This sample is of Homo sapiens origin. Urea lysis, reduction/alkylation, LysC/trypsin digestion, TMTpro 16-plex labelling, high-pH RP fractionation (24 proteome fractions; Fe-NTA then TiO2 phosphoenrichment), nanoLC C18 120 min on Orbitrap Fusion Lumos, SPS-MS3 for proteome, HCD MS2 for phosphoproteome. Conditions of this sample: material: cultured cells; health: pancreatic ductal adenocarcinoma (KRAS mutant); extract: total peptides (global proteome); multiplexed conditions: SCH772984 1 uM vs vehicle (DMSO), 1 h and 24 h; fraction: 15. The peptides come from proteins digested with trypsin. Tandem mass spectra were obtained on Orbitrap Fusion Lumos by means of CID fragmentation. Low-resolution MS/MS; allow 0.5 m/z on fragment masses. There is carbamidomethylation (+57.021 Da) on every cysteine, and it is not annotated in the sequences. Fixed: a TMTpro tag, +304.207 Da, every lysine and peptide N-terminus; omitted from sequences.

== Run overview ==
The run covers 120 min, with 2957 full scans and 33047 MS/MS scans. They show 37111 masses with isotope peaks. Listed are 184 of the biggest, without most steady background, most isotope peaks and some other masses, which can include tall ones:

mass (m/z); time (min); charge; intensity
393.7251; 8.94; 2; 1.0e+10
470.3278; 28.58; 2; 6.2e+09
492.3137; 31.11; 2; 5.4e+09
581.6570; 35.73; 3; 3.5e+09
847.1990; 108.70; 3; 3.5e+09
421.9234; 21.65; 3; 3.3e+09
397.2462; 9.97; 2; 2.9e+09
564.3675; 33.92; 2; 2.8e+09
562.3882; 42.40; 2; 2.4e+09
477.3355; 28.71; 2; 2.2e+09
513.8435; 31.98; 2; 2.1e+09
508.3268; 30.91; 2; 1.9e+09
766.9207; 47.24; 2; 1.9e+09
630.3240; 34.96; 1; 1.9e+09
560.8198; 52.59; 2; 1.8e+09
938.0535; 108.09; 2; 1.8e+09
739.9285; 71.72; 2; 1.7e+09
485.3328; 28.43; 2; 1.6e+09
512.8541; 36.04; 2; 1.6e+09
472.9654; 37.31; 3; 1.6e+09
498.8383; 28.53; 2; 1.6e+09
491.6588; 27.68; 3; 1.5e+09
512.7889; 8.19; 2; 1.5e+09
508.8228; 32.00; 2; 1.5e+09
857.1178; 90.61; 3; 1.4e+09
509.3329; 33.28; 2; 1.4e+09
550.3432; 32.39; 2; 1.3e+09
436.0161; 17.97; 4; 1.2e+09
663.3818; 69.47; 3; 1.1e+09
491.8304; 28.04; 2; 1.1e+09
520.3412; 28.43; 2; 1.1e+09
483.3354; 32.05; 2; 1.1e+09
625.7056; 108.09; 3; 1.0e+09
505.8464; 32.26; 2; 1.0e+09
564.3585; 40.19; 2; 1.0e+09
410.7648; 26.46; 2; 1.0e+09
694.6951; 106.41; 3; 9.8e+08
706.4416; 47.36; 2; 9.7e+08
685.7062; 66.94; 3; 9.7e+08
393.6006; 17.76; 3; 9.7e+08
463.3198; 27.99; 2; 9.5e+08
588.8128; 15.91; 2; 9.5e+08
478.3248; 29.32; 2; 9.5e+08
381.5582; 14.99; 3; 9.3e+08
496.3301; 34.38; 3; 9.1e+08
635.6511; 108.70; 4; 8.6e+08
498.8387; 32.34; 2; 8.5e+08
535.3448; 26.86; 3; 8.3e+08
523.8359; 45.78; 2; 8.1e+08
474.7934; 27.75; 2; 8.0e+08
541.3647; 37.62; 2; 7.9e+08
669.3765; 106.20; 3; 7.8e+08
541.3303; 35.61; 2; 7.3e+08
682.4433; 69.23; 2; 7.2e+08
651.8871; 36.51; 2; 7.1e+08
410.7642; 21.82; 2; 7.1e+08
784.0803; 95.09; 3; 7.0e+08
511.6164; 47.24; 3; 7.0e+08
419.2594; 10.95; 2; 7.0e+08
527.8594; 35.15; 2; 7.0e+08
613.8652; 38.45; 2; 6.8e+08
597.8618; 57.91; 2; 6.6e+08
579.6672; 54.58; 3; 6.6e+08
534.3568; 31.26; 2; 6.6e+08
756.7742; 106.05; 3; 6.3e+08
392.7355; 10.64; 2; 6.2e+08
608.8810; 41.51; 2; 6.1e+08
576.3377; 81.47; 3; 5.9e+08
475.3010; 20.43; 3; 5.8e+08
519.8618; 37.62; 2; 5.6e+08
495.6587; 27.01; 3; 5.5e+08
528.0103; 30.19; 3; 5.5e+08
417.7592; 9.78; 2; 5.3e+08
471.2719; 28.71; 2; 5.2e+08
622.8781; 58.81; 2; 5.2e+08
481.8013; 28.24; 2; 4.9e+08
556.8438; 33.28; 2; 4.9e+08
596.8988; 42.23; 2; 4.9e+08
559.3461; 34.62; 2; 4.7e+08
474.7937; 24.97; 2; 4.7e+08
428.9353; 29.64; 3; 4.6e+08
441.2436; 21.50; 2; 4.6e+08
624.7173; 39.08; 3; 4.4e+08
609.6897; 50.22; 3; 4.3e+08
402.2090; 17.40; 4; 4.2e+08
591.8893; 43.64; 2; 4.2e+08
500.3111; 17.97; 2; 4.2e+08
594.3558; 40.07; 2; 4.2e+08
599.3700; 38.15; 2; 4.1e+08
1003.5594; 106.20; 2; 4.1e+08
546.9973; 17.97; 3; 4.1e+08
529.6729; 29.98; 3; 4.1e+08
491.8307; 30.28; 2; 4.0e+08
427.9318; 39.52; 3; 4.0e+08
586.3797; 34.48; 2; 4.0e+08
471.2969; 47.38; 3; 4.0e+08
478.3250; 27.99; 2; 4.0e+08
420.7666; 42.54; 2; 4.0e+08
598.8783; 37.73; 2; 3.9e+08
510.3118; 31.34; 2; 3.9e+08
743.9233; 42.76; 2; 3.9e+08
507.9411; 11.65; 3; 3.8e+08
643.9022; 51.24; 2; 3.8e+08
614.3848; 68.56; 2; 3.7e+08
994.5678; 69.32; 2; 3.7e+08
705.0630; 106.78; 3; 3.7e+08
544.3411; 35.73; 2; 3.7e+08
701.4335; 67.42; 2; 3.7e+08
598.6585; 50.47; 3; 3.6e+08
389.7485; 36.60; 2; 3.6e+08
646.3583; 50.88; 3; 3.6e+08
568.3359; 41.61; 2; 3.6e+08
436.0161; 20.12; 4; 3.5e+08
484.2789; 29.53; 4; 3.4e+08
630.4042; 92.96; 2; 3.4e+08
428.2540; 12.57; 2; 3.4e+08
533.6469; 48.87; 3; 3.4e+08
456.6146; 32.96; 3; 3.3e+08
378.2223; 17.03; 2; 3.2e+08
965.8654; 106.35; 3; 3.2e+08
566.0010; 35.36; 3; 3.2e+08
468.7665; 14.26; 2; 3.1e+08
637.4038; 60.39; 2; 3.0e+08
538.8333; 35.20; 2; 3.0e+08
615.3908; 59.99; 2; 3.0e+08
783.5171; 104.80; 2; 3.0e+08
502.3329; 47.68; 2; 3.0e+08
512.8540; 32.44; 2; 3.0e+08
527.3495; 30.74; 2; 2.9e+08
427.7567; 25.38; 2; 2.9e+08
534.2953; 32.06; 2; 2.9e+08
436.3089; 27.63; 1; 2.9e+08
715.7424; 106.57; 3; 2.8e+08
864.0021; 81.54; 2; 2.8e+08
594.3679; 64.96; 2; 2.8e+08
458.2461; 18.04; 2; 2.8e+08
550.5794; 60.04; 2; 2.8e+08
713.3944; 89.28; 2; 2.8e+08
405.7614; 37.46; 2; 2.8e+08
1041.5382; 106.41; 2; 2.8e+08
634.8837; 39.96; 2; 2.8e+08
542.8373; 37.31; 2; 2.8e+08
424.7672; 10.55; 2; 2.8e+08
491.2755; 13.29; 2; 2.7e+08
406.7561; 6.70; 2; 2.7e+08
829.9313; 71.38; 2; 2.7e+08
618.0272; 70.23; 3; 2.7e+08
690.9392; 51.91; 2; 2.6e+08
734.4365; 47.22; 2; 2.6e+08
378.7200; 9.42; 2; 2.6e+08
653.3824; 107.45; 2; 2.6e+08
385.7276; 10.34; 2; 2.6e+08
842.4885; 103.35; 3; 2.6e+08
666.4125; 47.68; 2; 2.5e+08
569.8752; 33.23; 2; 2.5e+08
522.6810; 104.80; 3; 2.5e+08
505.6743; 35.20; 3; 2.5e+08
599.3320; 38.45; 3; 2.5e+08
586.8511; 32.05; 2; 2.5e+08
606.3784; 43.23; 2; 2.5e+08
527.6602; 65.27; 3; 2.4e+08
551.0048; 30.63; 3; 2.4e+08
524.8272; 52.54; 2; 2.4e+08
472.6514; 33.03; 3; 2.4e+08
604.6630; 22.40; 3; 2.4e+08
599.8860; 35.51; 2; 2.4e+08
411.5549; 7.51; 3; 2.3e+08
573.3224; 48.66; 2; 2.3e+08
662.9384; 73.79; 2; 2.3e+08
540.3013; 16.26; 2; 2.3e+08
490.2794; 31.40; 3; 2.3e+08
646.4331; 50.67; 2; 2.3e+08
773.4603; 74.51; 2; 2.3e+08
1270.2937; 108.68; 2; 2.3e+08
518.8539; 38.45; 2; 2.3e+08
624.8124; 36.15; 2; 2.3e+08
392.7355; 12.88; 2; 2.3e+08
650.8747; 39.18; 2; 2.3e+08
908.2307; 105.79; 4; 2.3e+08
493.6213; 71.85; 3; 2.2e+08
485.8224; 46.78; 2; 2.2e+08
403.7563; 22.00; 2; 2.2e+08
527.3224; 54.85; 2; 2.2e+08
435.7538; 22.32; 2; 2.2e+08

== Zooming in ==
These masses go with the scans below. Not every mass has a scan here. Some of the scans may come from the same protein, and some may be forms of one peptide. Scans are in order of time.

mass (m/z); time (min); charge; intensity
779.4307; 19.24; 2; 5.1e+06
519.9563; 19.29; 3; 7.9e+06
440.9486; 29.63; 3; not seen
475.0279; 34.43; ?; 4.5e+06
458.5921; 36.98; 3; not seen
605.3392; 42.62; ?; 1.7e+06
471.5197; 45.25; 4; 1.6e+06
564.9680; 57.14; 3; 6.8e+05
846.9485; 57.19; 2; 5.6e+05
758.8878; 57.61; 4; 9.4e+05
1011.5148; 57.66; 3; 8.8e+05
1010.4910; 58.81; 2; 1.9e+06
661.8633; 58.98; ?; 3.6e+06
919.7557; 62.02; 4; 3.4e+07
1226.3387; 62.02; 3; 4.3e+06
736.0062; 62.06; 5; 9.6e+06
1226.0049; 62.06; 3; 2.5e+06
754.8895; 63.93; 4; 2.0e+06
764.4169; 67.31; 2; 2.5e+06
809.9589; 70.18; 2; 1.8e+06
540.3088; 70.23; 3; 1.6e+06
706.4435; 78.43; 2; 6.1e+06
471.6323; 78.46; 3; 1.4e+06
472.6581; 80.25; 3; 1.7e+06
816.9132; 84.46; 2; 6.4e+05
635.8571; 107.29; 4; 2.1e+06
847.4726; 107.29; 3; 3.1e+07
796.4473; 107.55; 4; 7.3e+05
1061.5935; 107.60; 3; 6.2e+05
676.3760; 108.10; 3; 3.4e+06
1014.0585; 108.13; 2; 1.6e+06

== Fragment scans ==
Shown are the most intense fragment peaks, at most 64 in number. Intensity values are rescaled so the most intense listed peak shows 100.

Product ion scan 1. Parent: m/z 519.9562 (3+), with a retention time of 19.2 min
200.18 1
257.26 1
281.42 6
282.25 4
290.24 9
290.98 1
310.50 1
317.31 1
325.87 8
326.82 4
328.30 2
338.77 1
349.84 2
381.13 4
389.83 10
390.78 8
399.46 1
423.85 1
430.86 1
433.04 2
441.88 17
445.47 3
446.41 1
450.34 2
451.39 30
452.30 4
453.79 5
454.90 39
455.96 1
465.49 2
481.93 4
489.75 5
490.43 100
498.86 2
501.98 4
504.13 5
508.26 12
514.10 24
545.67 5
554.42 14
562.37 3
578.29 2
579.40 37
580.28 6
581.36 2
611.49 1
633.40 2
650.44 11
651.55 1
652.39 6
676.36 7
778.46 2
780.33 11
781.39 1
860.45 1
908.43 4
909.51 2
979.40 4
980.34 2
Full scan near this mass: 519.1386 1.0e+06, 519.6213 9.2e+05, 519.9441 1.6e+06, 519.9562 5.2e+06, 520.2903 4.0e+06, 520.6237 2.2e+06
Peptide: M(ox)EAQQAQK
Estimated confidence: firm, 99%
Annotation:
- 290.24: y2++
- 325.87: y3++
- 389.83: y4++
- 451.39: y1
- 452.30: b1
- 453.79: y5++
- 454.90: b5++
- 490.43: b6++
- 514.10: p-H2O+++
- 562.37: y2-NH3
- 579.40: y2
- 580.28: y2 isotope
- 581.36: b2
- 633.40: y3-NH3
- 650.44: y3
- 651.55: y3 isotope
- 652.39: b3
- 778.46: y4
- 780.33: b4
- 781.39: b4 isotope
- 908.43: b5
- 909.51: b5 isotope
- 979.40: b6
- 980.34: b6 isotope

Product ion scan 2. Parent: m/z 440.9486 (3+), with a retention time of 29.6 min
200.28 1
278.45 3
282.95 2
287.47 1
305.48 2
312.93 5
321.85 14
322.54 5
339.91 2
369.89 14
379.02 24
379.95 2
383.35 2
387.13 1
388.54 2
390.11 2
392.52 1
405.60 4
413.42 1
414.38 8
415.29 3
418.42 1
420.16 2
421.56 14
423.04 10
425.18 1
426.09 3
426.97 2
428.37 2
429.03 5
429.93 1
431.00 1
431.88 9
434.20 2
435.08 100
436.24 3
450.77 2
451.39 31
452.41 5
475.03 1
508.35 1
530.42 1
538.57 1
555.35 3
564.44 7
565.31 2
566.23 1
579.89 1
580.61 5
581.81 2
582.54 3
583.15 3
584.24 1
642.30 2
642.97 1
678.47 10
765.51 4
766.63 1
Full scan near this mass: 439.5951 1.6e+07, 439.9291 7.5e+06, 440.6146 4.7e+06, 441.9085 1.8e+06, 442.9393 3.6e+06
Peptide: HISIGGK via the M+1 peak
Estimated confidence: good, 95%
Annotation:
- 278.45: b2++
- 321.85: b3++
- 414.38: a1
- 451.39: y1
- 452.41: y1 isotope
- 555.35: b2
- 678.47: y4
- 765.51: y5
- 766.63: y5 isotope

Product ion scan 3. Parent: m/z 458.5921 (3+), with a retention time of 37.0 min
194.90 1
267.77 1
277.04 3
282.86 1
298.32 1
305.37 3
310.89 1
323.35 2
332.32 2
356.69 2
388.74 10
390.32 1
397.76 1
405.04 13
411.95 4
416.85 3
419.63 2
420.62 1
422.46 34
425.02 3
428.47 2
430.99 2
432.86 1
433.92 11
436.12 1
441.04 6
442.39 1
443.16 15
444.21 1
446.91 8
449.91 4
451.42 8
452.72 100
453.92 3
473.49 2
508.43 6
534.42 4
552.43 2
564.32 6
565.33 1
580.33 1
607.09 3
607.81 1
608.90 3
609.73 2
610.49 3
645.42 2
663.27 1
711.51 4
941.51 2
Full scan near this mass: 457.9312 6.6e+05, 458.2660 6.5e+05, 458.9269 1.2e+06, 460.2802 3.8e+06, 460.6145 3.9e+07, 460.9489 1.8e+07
Peptide: MEVDSGK
Estimated confidence: tentative, 50%
Other possibilities: other, tentative, 50%
Annotation:
- 405.04: y5++
- 433.92: b5++
- 451.42: y1
- 452.72: p-H2O+++
- 508.43: y2

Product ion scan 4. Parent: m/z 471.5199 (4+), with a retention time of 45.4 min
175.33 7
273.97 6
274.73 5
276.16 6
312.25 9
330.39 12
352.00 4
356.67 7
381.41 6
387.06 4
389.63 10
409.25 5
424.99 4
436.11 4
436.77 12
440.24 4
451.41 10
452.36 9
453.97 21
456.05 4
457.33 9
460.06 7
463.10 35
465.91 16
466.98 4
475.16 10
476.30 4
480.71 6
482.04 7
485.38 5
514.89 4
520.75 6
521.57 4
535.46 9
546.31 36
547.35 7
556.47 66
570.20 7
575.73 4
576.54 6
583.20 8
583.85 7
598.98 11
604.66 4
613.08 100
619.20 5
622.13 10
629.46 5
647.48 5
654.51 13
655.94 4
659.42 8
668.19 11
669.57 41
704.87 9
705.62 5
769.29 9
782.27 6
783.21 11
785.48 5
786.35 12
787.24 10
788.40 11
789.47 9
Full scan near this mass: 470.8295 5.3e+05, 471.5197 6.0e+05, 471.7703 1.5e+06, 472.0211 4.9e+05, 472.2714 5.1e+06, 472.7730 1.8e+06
Peptide: SAIAAHNAALLAYHR
Estimated confidence: firm, 99%
Annotation:
- 312.25: y2
- 330.39: y5++
- 436.77: y12+++
- 463.10: b2
- 475.16: y3
- 476.30: y3 isotope
- 485.38: b7++
- 514.89: y9++
- 520.75: b8++
- 546.31: y4
- 547.35: y4 isotope
- 556.47: b9++
- 583.20: y10++
- 613.08: b10++
- 629.46: b4-H2O
- 647.48: b4
- 654.51: y12++
- 659.42: y5
- 669.57: b11++
- 704.87: b12++
- 786.35: b13++

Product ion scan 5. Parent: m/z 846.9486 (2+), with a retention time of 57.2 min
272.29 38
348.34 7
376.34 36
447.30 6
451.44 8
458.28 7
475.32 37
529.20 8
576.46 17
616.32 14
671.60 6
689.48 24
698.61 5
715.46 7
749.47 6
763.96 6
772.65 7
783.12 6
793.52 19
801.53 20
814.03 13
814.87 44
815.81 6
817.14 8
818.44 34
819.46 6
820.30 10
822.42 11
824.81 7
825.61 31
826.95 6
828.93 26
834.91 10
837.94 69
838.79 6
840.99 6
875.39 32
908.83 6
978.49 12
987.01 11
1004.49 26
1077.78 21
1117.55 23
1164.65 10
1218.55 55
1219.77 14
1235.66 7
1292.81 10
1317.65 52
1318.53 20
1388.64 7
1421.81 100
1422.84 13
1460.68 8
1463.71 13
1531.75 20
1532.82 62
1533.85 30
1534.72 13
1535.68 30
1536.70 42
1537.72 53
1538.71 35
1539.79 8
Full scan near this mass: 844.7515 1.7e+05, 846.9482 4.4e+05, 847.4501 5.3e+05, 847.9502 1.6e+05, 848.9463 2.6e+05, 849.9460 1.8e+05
Peptide: AVTLECVSAGEPR
Estimated confidence: firm, 99%
Annotation:
- 272.29: y2
- 348.34: a1
- 376.34: b1
- 447.30: a2
- 458.28: y4
- 475.32: b2
- 529.20: y5
- 576.46: b3
- 616.32: y6
- 671.60: b4-H2O
- 689.48: b4
- 715.46: y7
- 801.53: b5-NH3
- 818.44: b5
- 819.46: b5 isotope
- 837.94: p-H2O++
- 875.39: y8
- 978.49: b6
- 1004.49: y9
- 1117.55: y10
- 1164.65: b8
- 1218.55: y11
- 1235.66: b9
- 1292.81: b10
- 1317.65: y12
- 1318.53: y12 isotope
- 1421.81: b11
- 1422.84: b11 isotope

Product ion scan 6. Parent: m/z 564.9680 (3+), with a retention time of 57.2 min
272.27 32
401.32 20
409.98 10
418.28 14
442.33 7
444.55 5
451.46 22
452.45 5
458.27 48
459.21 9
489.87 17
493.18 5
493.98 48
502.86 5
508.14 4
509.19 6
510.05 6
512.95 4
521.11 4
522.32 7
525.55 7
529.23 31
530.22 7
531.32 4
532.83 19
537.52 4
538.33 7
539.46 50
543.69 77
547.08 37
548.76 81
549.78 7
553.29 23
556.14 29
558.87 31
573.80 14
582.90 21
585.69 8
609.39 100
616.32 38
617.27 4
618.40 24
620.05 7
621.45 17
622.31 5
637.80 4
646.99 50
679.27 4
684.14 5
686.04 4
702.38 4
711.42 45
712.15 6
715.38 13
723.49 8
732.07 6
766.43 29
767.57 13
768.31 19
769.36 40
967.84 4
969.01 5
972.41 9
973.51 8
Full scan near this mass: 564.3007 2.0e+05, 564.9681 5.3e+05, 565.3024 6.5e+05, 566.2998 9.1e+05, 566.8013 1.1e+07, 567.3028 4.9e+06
The same neutral mass as scan 5, in a different charge state and at about the same time. Shared peaks include that scan's y2, y4, y5, y6 and y7.
Peptide: AVTLECVSAGEPR
Estimated confidence: firm, 99%
Annotation:
- 272.27: y2
- 401.32: y3
- 409.98: b5++
- 458.27: y4
- 459.21: y4 isotope
- 489.87: b6++
- 502.86: y9++
- 529.23: y5
- 530.22: y5 isotope
- 539.46: b7++
- 573.80: b8-H2O++
- 582.90: b8++
- 609.39: b9-H2O++ or y11++
- 616.32: y6
- 617.27: y6 isotope
- 618.40: b9++
- 646.99: b10++
- 711.42: b11++
- 715.38: y7

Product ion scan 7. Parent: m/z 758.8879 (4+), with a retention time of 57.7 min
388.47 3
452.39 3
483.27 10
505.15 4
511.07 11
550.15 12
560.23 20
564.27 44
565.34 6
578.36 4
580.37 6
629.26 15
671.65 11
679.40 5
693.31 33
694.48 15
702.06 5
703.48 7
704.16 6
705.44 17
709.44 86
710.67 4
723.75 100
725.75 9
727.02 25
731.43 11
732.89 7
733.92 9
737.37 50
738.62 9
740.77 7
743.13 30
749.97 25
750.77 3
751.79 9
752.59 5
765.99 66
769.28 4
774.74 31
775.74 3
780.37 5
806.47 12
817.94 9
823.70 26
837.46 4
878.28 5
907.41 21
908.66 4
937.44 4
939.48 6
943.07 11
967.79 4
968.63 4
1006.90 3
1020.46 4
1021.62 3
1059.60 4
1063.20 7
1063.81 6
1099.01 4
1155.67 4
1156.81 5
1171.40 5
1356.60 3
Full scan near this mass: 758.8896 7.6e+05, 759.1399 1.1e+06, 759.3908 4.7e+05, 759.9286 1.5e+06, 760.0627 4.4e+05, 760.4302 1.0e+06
Peptide: M(ox)QQENM(ox)KPQEQLTLEPYER
Estimated confidence: firm, 99%
Annotation:
- 452.39: b1
- 511.07: y8++
- 564.27: y4
- 565.34: y4 isotope
- 580.37: b2
- 693.31: y5
- 694.48: y5 isotope
- 703.48: y11++
- 751.79: y12++
- 765.99: b7++
- 806.47: y6
- 837.46: b4
- 907.41: y7
- 943.07: b10++
- 1006.90: b11++
- 1020.46: y8
- 1021.62: y8 isotope
- 1063.81: b12++

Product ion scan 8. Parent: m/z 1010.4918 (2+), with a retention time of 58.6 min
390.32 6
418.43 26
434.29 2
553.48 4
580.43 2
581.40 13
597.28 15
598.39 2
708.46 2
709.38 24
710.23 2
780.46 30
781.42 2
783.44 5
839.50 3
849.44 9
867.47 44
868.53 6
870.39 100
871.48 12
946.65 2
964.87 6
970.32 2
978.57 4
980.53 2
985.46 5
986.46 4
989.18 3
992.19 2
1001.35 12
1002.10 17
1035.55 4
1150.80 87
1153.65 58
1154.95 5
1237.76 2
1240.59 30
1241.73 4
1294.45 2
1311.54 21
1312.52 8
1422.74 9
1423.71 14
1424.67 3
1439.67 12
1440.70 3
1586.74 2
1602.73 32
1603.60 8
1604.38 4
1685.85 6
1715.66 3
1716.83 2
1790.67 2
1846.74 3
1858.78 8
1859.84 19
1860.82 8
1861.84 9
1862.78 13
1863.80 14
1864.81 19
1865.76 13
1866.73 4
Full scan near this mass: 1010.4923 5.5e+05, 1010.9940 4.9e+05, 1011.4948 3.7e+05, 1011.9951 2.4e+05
Peptide: LYQASPADSGEYVCR
Estimated confidence: firm, 99%
Annotation:
- 390.32: a1
- 418.43: b1
- 434.29: y3
- 553.48: a2
- 581.40: b2
- 597.28: y4
- 598.39: y4 isotope
- 708.46: y5-H2O
- 709.38: b3
- 710.23: b3 isotope
- 780.46: b4
- 781.42: b4 isotope
- 783.44: y6
- 839.50: a5
- 849.44: b5-H2O
- 867.47: b5
- 868.53: b5 isotope
- 870.39: y7
- 871.48: y7 isotope
- 946.65: b6-H2O
- 985.46: y8
- 986.46: y8 isotope
- 1001.35: p-H2O++
- 1035.55: b7
- 1150.80: b8
- 1153.65: y10
- 1237.76: b9
- 1240.59: y11
- 1241.73: y11 isotope
- 1311.54: y12
- 1312.52: y12 isotope
- 1423.71: b11
- 1424.67: b11 isotope
- 1439.67: y13
- 1440.70: y13 isotope
- 1586.74: b12
- 1602.73: y14
- 1603.60: y14 isotope
- 1685.85: b13

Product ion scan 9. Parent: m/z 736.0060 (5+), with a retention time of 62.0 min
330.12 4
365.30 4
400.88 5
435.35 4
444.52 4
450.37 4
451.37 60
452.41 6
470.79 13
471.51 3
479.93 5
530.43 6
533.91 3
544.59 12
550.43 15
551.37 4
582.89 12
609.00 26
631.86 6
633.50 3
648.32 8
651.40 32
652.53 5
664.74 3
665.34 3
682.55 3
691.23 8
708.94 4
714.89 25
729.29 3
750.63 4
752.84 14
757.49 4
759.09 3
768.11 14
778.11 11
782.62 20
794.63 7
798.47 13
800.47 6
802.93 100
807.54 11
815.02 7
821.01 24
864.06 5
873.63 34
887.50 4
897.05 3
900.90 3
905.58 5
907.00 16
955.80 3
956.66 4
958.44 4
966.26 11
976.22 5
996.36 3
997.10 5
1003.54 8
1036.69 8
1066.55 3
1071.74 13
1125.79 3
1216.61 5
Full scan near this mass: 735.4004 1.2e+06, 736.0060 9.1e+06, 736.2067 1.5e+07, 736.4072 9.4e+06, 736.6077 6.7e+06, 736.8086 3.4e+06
Peptide: AQGPAASAEEPKPVEAPAANSDQTVTVK
Estimated confidence: good, 90%
Annotation:
- 451.37: y1
- 452.41: y1 isotope
- 550.43: y2
- 551.37: y2 isotope
- 609.00: b10++
- 633.50: y3-H2O
- 651.40: y3
- 652.53: y3 isotope
- 750.63: y4
- 768.11: y12++
- 782.62: b6-H2O or y17-H2O+++
- 800.47: b6
- 821.01: y18+++
- 873.63: b12++
- 887.50: b7
- 907.00: y20+++
- 958.44: b8
- 966.26: y16++
- 1071.74: b16++
- 1216.61: b10

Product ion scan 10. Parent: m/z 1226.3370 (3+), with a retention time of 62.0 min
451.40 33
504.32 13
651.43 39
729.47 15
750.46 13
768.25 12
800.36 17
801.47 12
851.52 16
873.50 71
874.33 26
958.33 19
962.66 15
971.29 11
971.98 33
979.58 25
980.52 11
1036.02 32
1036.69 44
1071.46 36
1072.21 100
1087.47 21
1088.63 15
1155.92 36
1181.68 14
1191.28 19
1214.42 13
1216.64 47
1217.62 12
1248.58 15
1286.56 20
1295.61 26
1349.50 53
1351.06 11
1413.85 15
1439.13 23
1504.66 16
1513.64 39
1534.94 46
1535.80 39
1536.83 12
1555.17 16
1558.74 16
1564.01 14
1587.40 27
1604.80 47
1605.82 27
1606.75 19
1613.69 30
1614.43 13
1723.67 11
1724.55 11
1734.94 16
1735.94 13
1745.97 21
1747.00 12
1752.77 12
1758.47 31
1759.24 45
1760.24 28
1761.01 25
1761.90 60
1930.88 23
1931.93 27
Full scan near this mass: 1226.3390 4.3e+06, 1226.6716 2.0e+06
Against scan 9, this peptide measures about 1.00 Da heavier. Shared peaks include that scan's b6, b10, b12++, b16++, y1, y3 and y4.
Peptide: AQGPAASAEEPKPVEAPAAN(deam)SDQTVTVK
Estimated confidence: fair, 70%
Other possibilities: AQGPAASAEEPKPVEAPAANSDQTVTVK via the M+1 peak, speculative, 10%; other, speculative, 20%
Annotation for the first candidate:
- 451.40: y1
- 504.32: b2
- 651.43: y3
- 729.47: b5
- 750.46: y4
- 800.36: b6
- 851.52: y5
- 873.50: b12++
- 962.66: b14-H2O++ or y6-NH3
- 971.98: b14++
- 979.58: y6
- 980.52: y6 isotope
- 1036.02: b15++
- 1071.46: b16++
- 1087.47: b9
- 1088.63: b9 isotope
- 1155.92: b18++
- 1181.68: y8
- 1191.28: b19++
- 1216.64: b10
- 1217.62: b10 isotope
- 1248.58: b20++
- 1295.61: b11-H2O or y19++
- 1349.50: b22++
- 1413.85: b23++
- 1439.13: y22++
- 1513.64: b25++
- 1535.80: y12
- 1536.83: y12 isotope
- 1558.74: y25++
- 1587.40: y26++
- 1604.80: b27-H2O++
- 1613.69: b27++
- 1745.97: b12
- 1747.00: b12 isotope

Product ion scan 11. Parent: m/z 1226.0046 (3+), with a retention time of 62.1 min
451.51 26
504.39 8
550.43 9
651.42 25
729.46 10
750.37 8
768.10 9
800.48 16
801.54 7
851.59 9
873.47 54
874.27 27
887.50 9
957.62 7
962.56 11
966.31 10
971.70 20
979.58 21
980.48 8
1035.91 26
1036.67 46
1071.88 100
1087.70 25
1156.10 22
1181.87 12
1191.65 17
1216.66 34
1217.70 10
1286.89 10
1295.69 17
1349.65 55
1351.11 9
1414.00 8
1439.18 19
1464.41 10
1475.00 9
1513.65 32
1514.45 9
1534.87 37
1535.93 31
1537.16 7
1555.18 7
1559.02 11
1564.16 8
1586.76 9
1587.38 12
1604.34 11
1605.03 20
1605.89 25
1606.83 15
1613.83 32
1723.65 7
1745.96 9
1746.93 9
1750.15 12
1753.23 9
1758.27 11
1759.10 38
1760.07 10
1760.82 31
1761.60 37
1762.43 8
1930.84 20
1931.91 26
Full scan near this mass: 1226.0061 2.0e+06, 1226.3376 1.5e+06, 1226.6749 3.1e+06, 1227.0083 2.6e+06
The same neutral mass as scan 9, in a different charge state and at about the same time. The peaks in common include that scan's b7, b10, b12++, b16++, y2, y3, y12++ and y16++.
Peptide: AQGPAASAEEPKPVEAPAANSDQTVTVK
Estimated confidence: firm, 99%
Annotation:
- 504.39: b2
- 550.43: y2
- 651.42: y3
- 729.46: b5
- 768.10: y12++
- 800.48: b6
- 801.54: b6 isotope
- 851.59: y5
- 873.47: b12++
- 887.50: b7
- 962.56: y6-NH3 or b14-H2O++
- 966.31: y16++
- 971.70: b14++
- 979.58: y6
- 980.48: y6 isotope
- 1035.91: b15++
- 1071.88: b16++
- 1087.70: b9
- 1156.10: b18++
- 1216.66: b10
- 1217.70: b10 isotope
- 1295.69: y9
- 1349.65: b22++
- 1439.18: y22++
- 1513.65: b25++
- 1534.87: y12
- 1535.93: y12 isotope
- 1564.16: b26++
- 1586.76: y26++
- 1604.34: b27-H2O++
- 1605.89: y13
- 1606.83: y13 isotope
- 1613.83: b27++
- 1745.96: b12
- 1746.93: b12 isotope

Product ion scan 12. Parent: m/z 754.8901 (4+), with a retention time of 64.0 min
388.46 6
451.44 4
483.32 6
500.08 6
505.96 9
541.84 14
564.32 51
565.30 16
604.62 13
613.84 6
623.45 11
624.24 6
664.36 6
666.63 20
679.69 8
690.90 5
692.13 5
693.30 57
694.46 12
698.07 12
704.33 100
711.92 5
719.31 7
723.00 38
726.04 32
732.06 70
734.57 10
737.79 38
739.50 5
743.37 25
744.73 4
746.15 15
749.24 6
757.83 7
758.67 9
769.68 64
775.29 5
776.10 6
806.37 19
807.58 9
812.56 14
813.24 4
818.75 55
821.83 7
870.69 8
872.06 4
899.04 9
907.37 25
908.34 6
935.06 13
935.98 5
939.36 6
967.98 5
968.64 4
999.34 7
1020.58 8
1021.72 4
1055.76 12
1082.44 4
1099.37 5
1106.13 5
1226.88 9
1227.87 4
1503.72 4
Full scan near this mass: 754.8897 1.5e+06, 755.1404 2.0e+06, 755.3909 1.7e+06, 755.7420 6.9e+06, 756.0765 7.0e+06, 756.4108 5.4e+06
Compared with scan 7, the neutral mass is about 15.99 Da lighter. Shared peaks include scan 7's y4, y5, y6, y7 and y8. Moved by the same mass, divided by the ion's charge: that scan's b7++ to 757.83, b10++ to 935.06, b12++ to 1055.76.
Peptide: M(ox)QQENMKPQEQLTLEPYER
Estimated confidence: fair, 70%
Other possibilities: MQQENM(ox)KPQEQLTLEPYER, speculative, 25%
Annotation for the first candidate:
- 541.84: b6++
- 564.32: y4
- 565.30: y4 isotope
- 693.30: y5
- 694.46: y5 isotope
- 743.37: y12-NH3++ or y12-H2O++
- 757.83: b7++
- 806.37: y6
- 813.24: y17+++
- 870.69: b9++
- 907.37: y7
- 908.34: y7 isotope
- 935.06: b10++
- 967.98: y13++
- 1020.58: y8
- 1021.72: y8 isotope
- 1055.76: b12++
- 1082.44: b6
- 1106.13: b13++
- 1226.88: b15++

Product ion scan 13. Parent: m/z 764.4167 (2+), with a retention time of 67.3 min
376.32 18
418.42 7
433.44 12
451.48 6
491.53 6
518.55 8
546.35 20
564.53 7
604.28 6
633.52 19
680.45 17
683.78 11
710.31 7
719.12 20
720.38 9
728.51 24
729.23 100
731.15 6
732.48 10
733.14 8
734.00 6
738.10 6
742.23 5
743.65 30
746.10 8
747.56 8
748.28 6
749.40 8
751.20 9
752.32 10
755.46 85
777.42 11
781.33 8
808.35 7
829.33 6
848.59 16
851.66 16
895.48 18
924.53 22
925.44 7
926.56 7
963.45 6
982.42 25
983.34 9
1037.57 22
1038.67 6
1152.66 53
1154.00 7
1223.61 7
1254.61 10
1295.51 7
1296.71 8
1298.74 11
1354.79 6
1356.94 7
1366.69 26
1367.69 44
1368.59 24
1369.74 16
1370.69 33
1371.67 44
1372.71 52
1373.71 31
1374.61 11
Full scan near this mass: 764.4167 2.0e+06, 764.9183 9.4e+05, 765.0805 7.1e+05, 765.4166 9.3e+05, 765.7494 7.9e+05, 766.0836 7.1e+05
Peptide: AGLSSGFIGCVR
Estimated confidence: firm, 99%
Annotation:
- 376.32: b1
- 433.44: b2
- 546.35: b3
- 604.28: y5
- 633.52: b4
- 720.38: b5
- 755.46: p-H2O++
- 777.42: b6
- 808.35: y7
- 895.48: y8
- 924.53: b7
- 925.44: b7 isotope
- 982.42: y9
- 983.34: y9 isotope
- 1037.57: b8
- 1038.67: b8 isotope
- 1152.66: y11
- 1254.61: b10

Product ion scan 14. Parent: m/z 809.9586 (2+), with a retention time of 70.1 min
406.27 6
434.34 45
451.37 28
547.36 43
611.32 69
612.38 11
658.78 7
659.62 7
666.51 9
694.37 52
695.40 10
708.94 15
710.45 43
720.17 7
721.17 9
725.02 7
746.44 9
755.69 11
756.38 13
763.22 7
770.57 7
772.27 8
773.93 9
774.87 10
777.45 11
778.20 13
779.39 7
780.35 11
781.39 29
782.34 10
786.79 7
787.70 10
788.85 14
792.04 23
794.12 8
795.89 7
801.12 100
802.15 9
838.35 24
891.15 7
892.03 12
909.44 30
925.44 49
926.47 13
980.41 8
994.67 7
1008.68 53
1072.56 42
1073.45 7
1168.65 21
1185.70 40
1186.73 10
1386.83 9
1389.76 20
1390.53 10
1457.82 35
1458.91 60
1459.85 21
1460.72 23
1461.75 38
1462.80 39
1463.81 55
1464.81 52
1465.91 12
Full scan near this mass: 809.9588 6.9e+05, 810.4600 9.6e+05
Peptide: ELFSQVCK
Estimated confidence: firm, 99%
Annotation:
- 406.27: a1
- 434.34: b1
- 451.37: y1
- 547.36: b2
- 611.32: y2
- 612.38: y2 isotope
- 666.51: a3
- 694.37: b3
- 695.40: b3 isotope
- 710.45: y3
- 781.39: b4
- 782.34: b4 isotope
- 801.12: p-H2O++
- 838.35: y4
- 909.44: b5
- 925.44: y5
- 926.47: y5 isotope
- 1008.68: b6
- 1072.56: y6
- 1073.45: y6 isotope
- 1168.65: b7 or y7-NH3
- 1185.70: y7
- 1186.73: y7 isotope

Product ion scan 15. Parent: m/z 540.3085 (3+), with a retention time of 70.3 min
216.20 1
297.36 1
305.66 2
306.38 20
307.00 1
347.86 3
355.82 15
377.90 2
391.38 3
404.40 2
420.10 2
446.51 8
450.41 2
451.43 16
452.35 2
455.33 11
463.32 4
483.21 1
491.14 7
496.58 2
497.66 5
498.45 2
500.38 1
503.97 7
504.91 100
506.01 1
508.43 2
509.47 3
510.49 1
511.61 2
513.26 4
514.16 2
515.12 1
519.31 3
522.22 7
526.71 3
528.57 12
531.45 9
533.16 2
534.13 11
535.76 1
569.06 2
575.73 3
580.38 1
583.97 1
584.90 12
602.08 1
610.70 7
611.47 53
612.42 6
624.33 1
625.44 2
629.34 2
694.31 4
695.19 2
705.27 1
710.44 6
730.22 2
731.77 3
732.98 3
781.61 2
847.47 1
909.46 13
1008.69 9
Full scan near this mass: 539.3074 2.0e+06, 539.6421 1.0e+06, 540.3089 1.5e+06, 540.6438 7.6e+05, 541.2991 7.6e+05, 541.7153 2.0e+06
Same neutral mass as scan 14, at another charge and at about the same time. Recurring here: scan 14's b3, b4, b5, b6, y1, y2 and y3.
Peptide: ELFSQVCK
Estimated confidence: firm, 99%
Annotation:
- 306.38: y2++
- 355.82: y3++
- 391.38: b4++
- 446.51: b5-H2O++
- 451.43: y1
- 452.35: y1 isotope
- 455.33: b5++
- 463.32: y5++
- 504.91: b6++
- 519.31: a2
- 611.47: y2
- 612.42: y2 isotope
- 694.31: b3
- 695.19: b3 isotope
- 710.44: y3
- 781.61: b4
- 909.46: b5
- 1008.69: b6

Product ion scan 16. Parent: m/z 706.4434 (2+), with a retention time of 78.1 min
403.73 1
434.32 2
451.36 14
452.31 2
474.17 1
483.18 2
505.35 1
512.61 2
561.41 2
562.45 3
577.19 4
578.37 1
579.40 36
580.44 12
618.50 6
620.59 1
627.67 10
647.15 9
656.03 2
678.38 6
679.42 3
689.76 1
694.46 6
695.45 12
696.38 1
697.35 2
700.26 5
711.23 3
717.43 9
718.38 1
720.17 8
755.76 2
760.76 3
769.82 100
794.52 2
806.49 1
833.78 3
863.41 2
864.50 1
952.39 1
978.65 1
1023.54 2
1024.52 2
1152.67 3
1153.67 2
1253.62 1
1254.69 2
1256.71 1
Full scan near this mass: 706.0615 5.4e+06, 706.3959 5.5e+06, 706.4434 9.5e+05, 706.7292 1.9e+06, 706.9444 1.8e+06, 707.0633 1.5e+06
Peptide: EALVPFK
Estimated confidence: good, 90%
Annotation:
- 451.36: y1
- 452.31: y1 isotope
- 618.50: b3
- 678.38: y3-NH3
- 679.42: y3-NH3 isotope
- 695.45: y3
- 696.38: y3 isotope
- 717.43: b4
- 718.38: b4 isotope
- 794.52: y4

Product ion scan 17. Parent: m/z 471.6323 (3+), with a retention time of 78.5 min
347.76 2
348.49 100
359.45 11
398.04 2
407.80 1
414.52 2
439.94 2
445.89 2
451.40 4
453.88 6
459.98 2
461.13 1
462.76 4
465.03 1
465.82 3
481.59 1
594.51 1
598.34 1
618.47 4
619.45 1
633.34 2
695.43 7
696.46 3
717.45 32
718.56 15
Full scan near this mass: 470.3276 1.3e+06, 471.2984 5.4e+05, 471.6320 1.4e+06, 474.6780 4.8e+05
Peptide: EALVPFK via the M+1 peak
Estimated confidence: firm, 99%
Annotation:
- 348.49: y3++
- 359.45: b4++
- 398.04: y4++
- 451.40: y1
- 618.47: b3
- 619.45: b3 isotope
- 695.43: y3
- 696.46: y3 isotope
- 717.45: b4
- 718.56: b4 isotope

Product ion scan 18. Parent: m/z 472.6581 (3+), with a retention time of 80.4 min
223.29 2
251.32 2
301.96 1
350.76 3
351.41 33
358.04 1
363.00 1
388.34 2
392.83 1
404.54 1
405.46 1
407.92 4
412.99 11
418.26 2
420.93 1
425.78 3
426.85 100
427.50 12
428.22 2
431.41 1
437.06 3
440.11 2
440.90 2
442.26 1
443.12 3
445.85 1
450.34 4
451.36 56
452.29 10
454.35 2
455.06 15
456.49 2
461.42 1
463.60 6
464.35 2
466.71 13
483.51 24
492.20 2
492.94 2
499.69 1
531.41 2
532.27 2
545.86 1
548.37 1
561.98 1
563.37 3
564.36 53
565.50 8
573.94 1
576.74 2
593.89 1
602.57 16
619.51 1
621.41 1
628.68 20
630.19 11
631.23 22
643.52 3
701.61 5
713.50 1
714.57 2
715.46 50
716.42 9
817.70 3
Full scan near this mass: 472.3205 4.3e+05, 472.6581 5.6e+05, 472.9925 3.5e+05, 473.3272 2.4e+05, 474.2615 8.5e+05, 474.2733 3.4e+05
Peptide: ALLIHLK
Estimated confidence: firm, 98%
Annotation:
- 351.41: y3++
- 407.92: y4++
- 426.85: b5++
- 451.36: y1
- 452.29: y1 isotope
- 466.71: p-H2O+++
- 483.51: b6++
- 564.36: y2
- 565.50: y2 isotope
- 602.57: b3
- 701.61: y3
- 715.46: b4
- 716.42: b4 isotope

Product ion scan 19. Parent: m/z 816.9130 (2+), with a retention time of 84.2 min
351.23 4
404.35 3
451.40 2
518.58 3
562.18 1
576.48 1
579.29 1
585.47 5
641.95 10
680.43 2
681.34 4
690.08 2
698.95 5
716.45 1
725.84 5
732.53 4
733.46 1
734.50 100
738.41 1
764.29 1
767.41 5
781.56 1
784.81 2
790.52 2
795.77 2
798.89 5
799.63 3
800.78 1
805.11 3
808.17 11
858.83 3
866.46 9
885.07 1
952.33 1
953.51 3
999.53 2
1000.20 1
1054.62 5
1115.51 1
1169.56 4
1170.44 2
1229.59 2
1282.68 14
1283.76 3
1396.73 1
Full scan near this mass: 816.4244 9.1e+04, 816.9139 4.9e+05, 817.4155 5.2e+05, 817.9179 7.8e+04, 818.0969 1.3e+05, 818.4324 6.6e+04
Peptide: VNYGQSTDINAF
Estimated confidence: firm, 99%
Annotation:
- 351.23: y3
- 404.35: b1
- 579.29: y5
- 681.34: b3
- 738.41: b4
- 767.41: y7
- 808.17: p-H2O++
- 866.46: b5
- 953.51: b6
- 1054.62: b7
- 1169.56: b8
- 1170.44: b8 isotope
- 1282.68: b9
- 1283.76: b9 isotope
- 1396.73: b10

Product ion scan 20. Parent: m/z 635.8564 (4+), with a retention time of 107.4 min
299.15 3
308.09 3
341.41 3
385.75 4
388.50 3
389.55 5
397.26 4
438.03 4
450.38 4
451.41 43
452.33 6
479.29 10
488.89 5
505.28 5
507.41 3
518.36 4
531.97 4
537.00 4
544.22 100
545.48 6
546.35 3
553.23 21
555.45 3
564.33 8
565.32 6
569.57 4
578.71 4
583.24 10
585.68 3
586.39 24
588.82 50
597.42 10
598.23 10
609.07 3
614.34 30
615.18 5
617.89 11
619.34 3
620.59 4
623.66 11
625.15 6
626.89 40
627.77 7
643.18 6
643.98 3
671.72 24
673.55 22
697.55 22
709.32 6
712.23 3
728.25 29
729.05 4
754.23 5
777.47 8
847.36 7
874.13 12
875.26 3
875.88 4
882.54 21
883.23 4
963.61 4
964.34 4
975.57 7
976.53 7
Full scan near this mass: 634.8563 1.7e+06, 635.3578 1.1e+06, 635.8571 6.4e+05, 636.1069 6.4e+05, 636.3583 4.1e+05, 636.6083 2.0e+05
Peptide: LAALPENPPAIDWAYYK
Estimated confidence: good, 90%
Annotation:
- 451.41: y1
- 452.33: y1 isotope
- 597.42: y2-NH3
- 614.34: y2
- 615.18: y2 isotope
- 673.55: b4
- 777.47: y3
- 882.54: b14++

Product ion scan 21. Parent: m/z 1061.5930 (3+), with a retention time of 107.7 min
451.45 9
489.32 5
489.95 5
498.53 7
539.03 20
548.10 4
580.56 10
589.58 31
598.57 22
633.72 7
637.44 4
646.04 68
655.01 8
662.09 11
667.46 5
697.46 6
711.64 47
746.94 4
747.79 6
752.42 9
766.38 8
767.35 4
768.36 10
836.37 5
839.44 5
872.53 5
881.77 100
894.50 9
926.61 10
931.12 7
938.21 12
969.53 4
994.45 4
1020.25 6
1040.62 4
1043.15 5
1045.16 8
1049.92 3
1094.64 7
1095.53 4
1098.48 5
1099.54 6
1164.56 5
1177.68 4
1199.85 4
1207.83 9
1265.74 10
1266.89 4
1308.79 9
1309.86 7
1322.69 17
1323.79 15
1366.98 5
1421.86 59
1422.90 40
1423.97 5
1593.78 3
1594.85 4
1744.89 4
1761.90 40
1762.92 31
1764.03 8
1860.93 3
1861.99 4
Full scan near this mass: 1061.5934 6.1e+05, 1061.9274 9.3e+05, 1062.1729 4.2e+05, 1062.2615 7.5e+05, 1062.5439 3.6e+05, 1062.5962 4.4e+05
Peptide: FTGGVQTVTLIPGDGIGPEISAAVM(ox)K
Estimated confidence: firm, 99%
Annotation:
- 451.45: y1
- 580.56: y2-H2O
- 598.57: y2 or b9++
- 662.09: y10++
- 667.46: b4
- 697.46: y3
- 711.64: b11++
- 746.94: y12++
- 766.38: b5
- 767.35: b5 isotope
- 768.36: y4
- 839.44: y5
- 872.53: y15-H2O++
- 881.77: y15++
- 894.50: b6
- 926.61: y6
- 931.12: b16++
- 938.21: y16++
- 994.45: y17++
- 1045.16: y18++
- 1177.68: b9-H2O
- 1265.74: y9
- 1266.89: y9 isotope
- 1308.79: b10
- 1309.86: b10 isotope
- 1322.69: y10
- 1323.79: y10 isotope
- 1421.86: b11
- 1422.90: b11 isotope
- 1744.89: y15-NH3
- 1761.90: y15
- 1762.92: y15 isotope
- 1860.93: b16
- 1861.99: b16 isotope

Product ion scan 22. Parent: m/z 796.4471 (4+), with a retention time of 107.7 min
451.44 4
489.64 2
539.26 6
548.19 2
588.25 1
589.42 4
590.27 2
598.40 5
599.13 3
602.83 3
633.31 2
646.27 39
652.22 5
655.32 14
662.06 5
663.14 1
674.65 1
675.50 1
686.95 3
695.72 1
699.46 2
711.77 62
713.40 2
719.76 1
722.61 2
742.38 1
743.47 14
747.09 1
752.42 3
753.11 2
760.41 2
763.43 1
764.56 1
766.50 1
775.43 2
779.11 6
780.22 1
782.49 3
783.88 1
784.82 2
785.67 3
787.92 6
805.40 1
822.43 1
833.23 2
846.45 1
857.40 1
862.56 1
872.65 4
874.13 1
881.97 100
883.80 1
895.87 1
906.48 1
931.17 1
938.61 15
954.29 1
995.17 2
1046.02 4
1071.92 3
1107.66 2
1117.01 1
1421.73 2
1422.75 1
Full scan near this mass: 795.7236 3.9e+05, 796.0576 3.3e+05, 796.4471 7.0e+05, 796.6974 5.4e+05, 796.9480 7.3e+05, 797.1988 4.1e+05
The same neutral mass as scan 21, in a different charge state and at about the same time. Recurring here: scan 21's b11++, y1, y10++ and y15++.
Peptide: FTGGVQTVTLIPGDGIGPEISAAVM(ox)K
Estimated confidence: fair, 80%
Other possibilities: other, speculative, 20%
Annotation:
- 451.44: y1
- 598.40: y2
- 655.32: b10++
- 662.06: y10++
- 711.77: b11++
- 872.65: y15-H2O++
- 881.97: y15++

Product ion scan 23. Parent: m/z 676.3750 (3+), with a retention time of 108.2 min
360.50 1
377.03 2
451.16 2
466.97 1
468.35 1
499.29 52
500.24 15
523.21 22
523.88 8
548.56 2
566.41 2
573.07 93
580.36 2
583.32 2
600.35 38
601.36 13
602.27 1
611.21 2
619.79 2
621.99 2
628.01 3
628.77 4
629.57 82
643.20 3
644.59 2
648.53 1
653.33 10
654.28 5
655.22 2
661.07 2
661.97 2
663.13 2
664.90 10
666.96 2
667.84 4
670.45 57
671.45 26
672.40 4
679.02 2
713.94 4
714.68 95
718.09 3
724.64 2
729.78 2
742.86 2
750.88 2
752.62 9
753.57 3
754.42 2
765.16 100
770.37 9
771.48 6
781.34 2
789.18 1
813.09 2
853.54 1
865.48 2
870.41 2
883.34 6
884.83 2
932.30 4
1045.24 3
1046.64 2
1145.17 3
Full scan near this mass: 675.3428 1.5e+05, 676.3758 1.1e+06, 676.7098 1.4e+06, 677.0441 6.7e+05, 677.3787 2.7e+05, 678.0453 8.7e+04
Peptide: SDFYDIVLVATPLNR
Estimated confidence: firm, 99%
Annotation:
- 499.29: y4
- 500.24: y4 isotope
- 523.21: b6++
- 573.07: b7++
- 583.32: y5-NH3
- 600.35: y5
- 601.36: y5 isotope
- 629.57: b8++
- 653.33: y6-H2O
- 670.45: p-H2O+++
- 714.68: b10++
- 765.16: b11++
- 770.37: y7
- 865.48: y8-H2O
- 883.34: y8
- 932.30: b5

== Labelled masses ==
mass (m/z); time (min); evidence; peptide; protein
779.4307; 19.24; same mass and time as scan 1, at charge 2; M(ox)EAQQAQK; AKAP12
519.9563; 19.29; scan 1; M(ox)EAQQAQK; AKAP12
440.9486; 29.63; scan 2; HISIGGK via the M+1 peak; MET
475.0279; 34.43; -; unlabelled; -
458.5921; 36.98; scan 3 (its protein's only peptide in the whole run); MEVDSGK (uncertain); SYNE3, if the peptide is right (rests on one peptide)
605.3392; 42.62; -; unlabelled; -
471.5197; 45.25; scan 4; SAIAAHNAALLAYHR; PCYOX1
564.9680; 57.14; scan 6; AVTLECVSAGEPR; HSPG2
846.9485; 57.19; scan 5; AVTLECVSAGEPR; HSPG2
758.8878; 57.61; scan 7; M(ox)QQENM(ox)KPQEQLTLEPYER; FBL
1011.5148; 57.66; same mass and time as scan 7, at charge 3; M(ox)QQENM(ox)KPQEQLTLEPYER; FBL
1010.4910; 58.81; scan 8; LYQASPADSGEYVCR; HSPG2
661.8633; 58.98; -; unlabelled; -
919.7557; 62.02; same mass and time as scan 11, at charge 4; AQGPAASAEEPKPVEAPAANSDQTVTVK; BASP1
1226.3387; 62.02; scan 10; AQGPAASAEEPKPVEAPAAN(deam)SDQTVTVK (uncertain); BASP1, if the peptide is right
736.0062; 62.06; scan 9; AQGPAASAEEPKPVEAPAANSDQTVTVK; BASP1
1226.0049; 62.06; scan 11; AQGPAASAEEPKPVEAPAANSDQTVTVK; BASP1
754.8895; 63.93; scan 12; M(ox)QQENMKPQEQLTLEPYER (site uncertain); FBL
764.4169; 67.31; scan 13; AGLSSGFIGCVR; HSPG2
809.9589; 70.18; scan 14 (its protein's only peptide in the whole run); ELFSQVCK; USP16 (rests on one peptide)
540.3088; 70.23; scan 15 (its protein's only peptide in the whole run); ELFSQVCK; USP16 (rests on one peptide)
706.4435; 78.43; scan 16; EALVPFK; MON2
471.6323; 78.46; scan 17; EALVPFK via the M+1 peak; MON2
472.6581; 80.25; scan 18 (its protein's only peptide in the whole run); ALLIHLK; OTOF (rests on one peptide)
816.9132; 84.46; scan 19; VNYGQSTDINAF; PCYOX1
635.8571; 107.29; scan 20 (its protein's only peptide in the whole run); LAALPENPPAIDWAYYK; ATP5PD (rests on one peptide)
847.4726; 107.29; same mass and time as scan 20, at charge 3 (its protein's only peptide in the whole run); LAALPENPPAIDWAYYK; ATP5PD (rests on one peptide)
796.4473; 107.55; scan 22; FTGGVQTVTLIPGDGIGPEISAAVM(ox)K (uncertain); IDH3A, if the peptide is right
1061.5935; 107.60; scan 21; FTGGVQTVTLIPGDGIGPEISAAVM(ox)K; IDH3A
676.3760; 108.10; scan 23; SDFYDIVLVATPLNR; PCYOX1
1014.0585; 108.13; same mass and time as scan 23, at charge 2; SDFYDIVLVATPLNR; PCYOX1

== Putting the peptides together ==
- Scans 4, 19 and 23: 3 peptides of Prenylcysteine oxidase 1 (PCYOX1, Q9UHG3). These scans cover residues 223-234, 305-319 and 470-484 of its 505 residues.
- Scans 5, 6, 8 and 13: 3 peptides of Basement membrane-specific heparan sulfate proteoglycan core protein (HSPG2, P98160). These scans cover residues 2394-2408, 3129-3141 and 3810-3821 of its 4391 residues.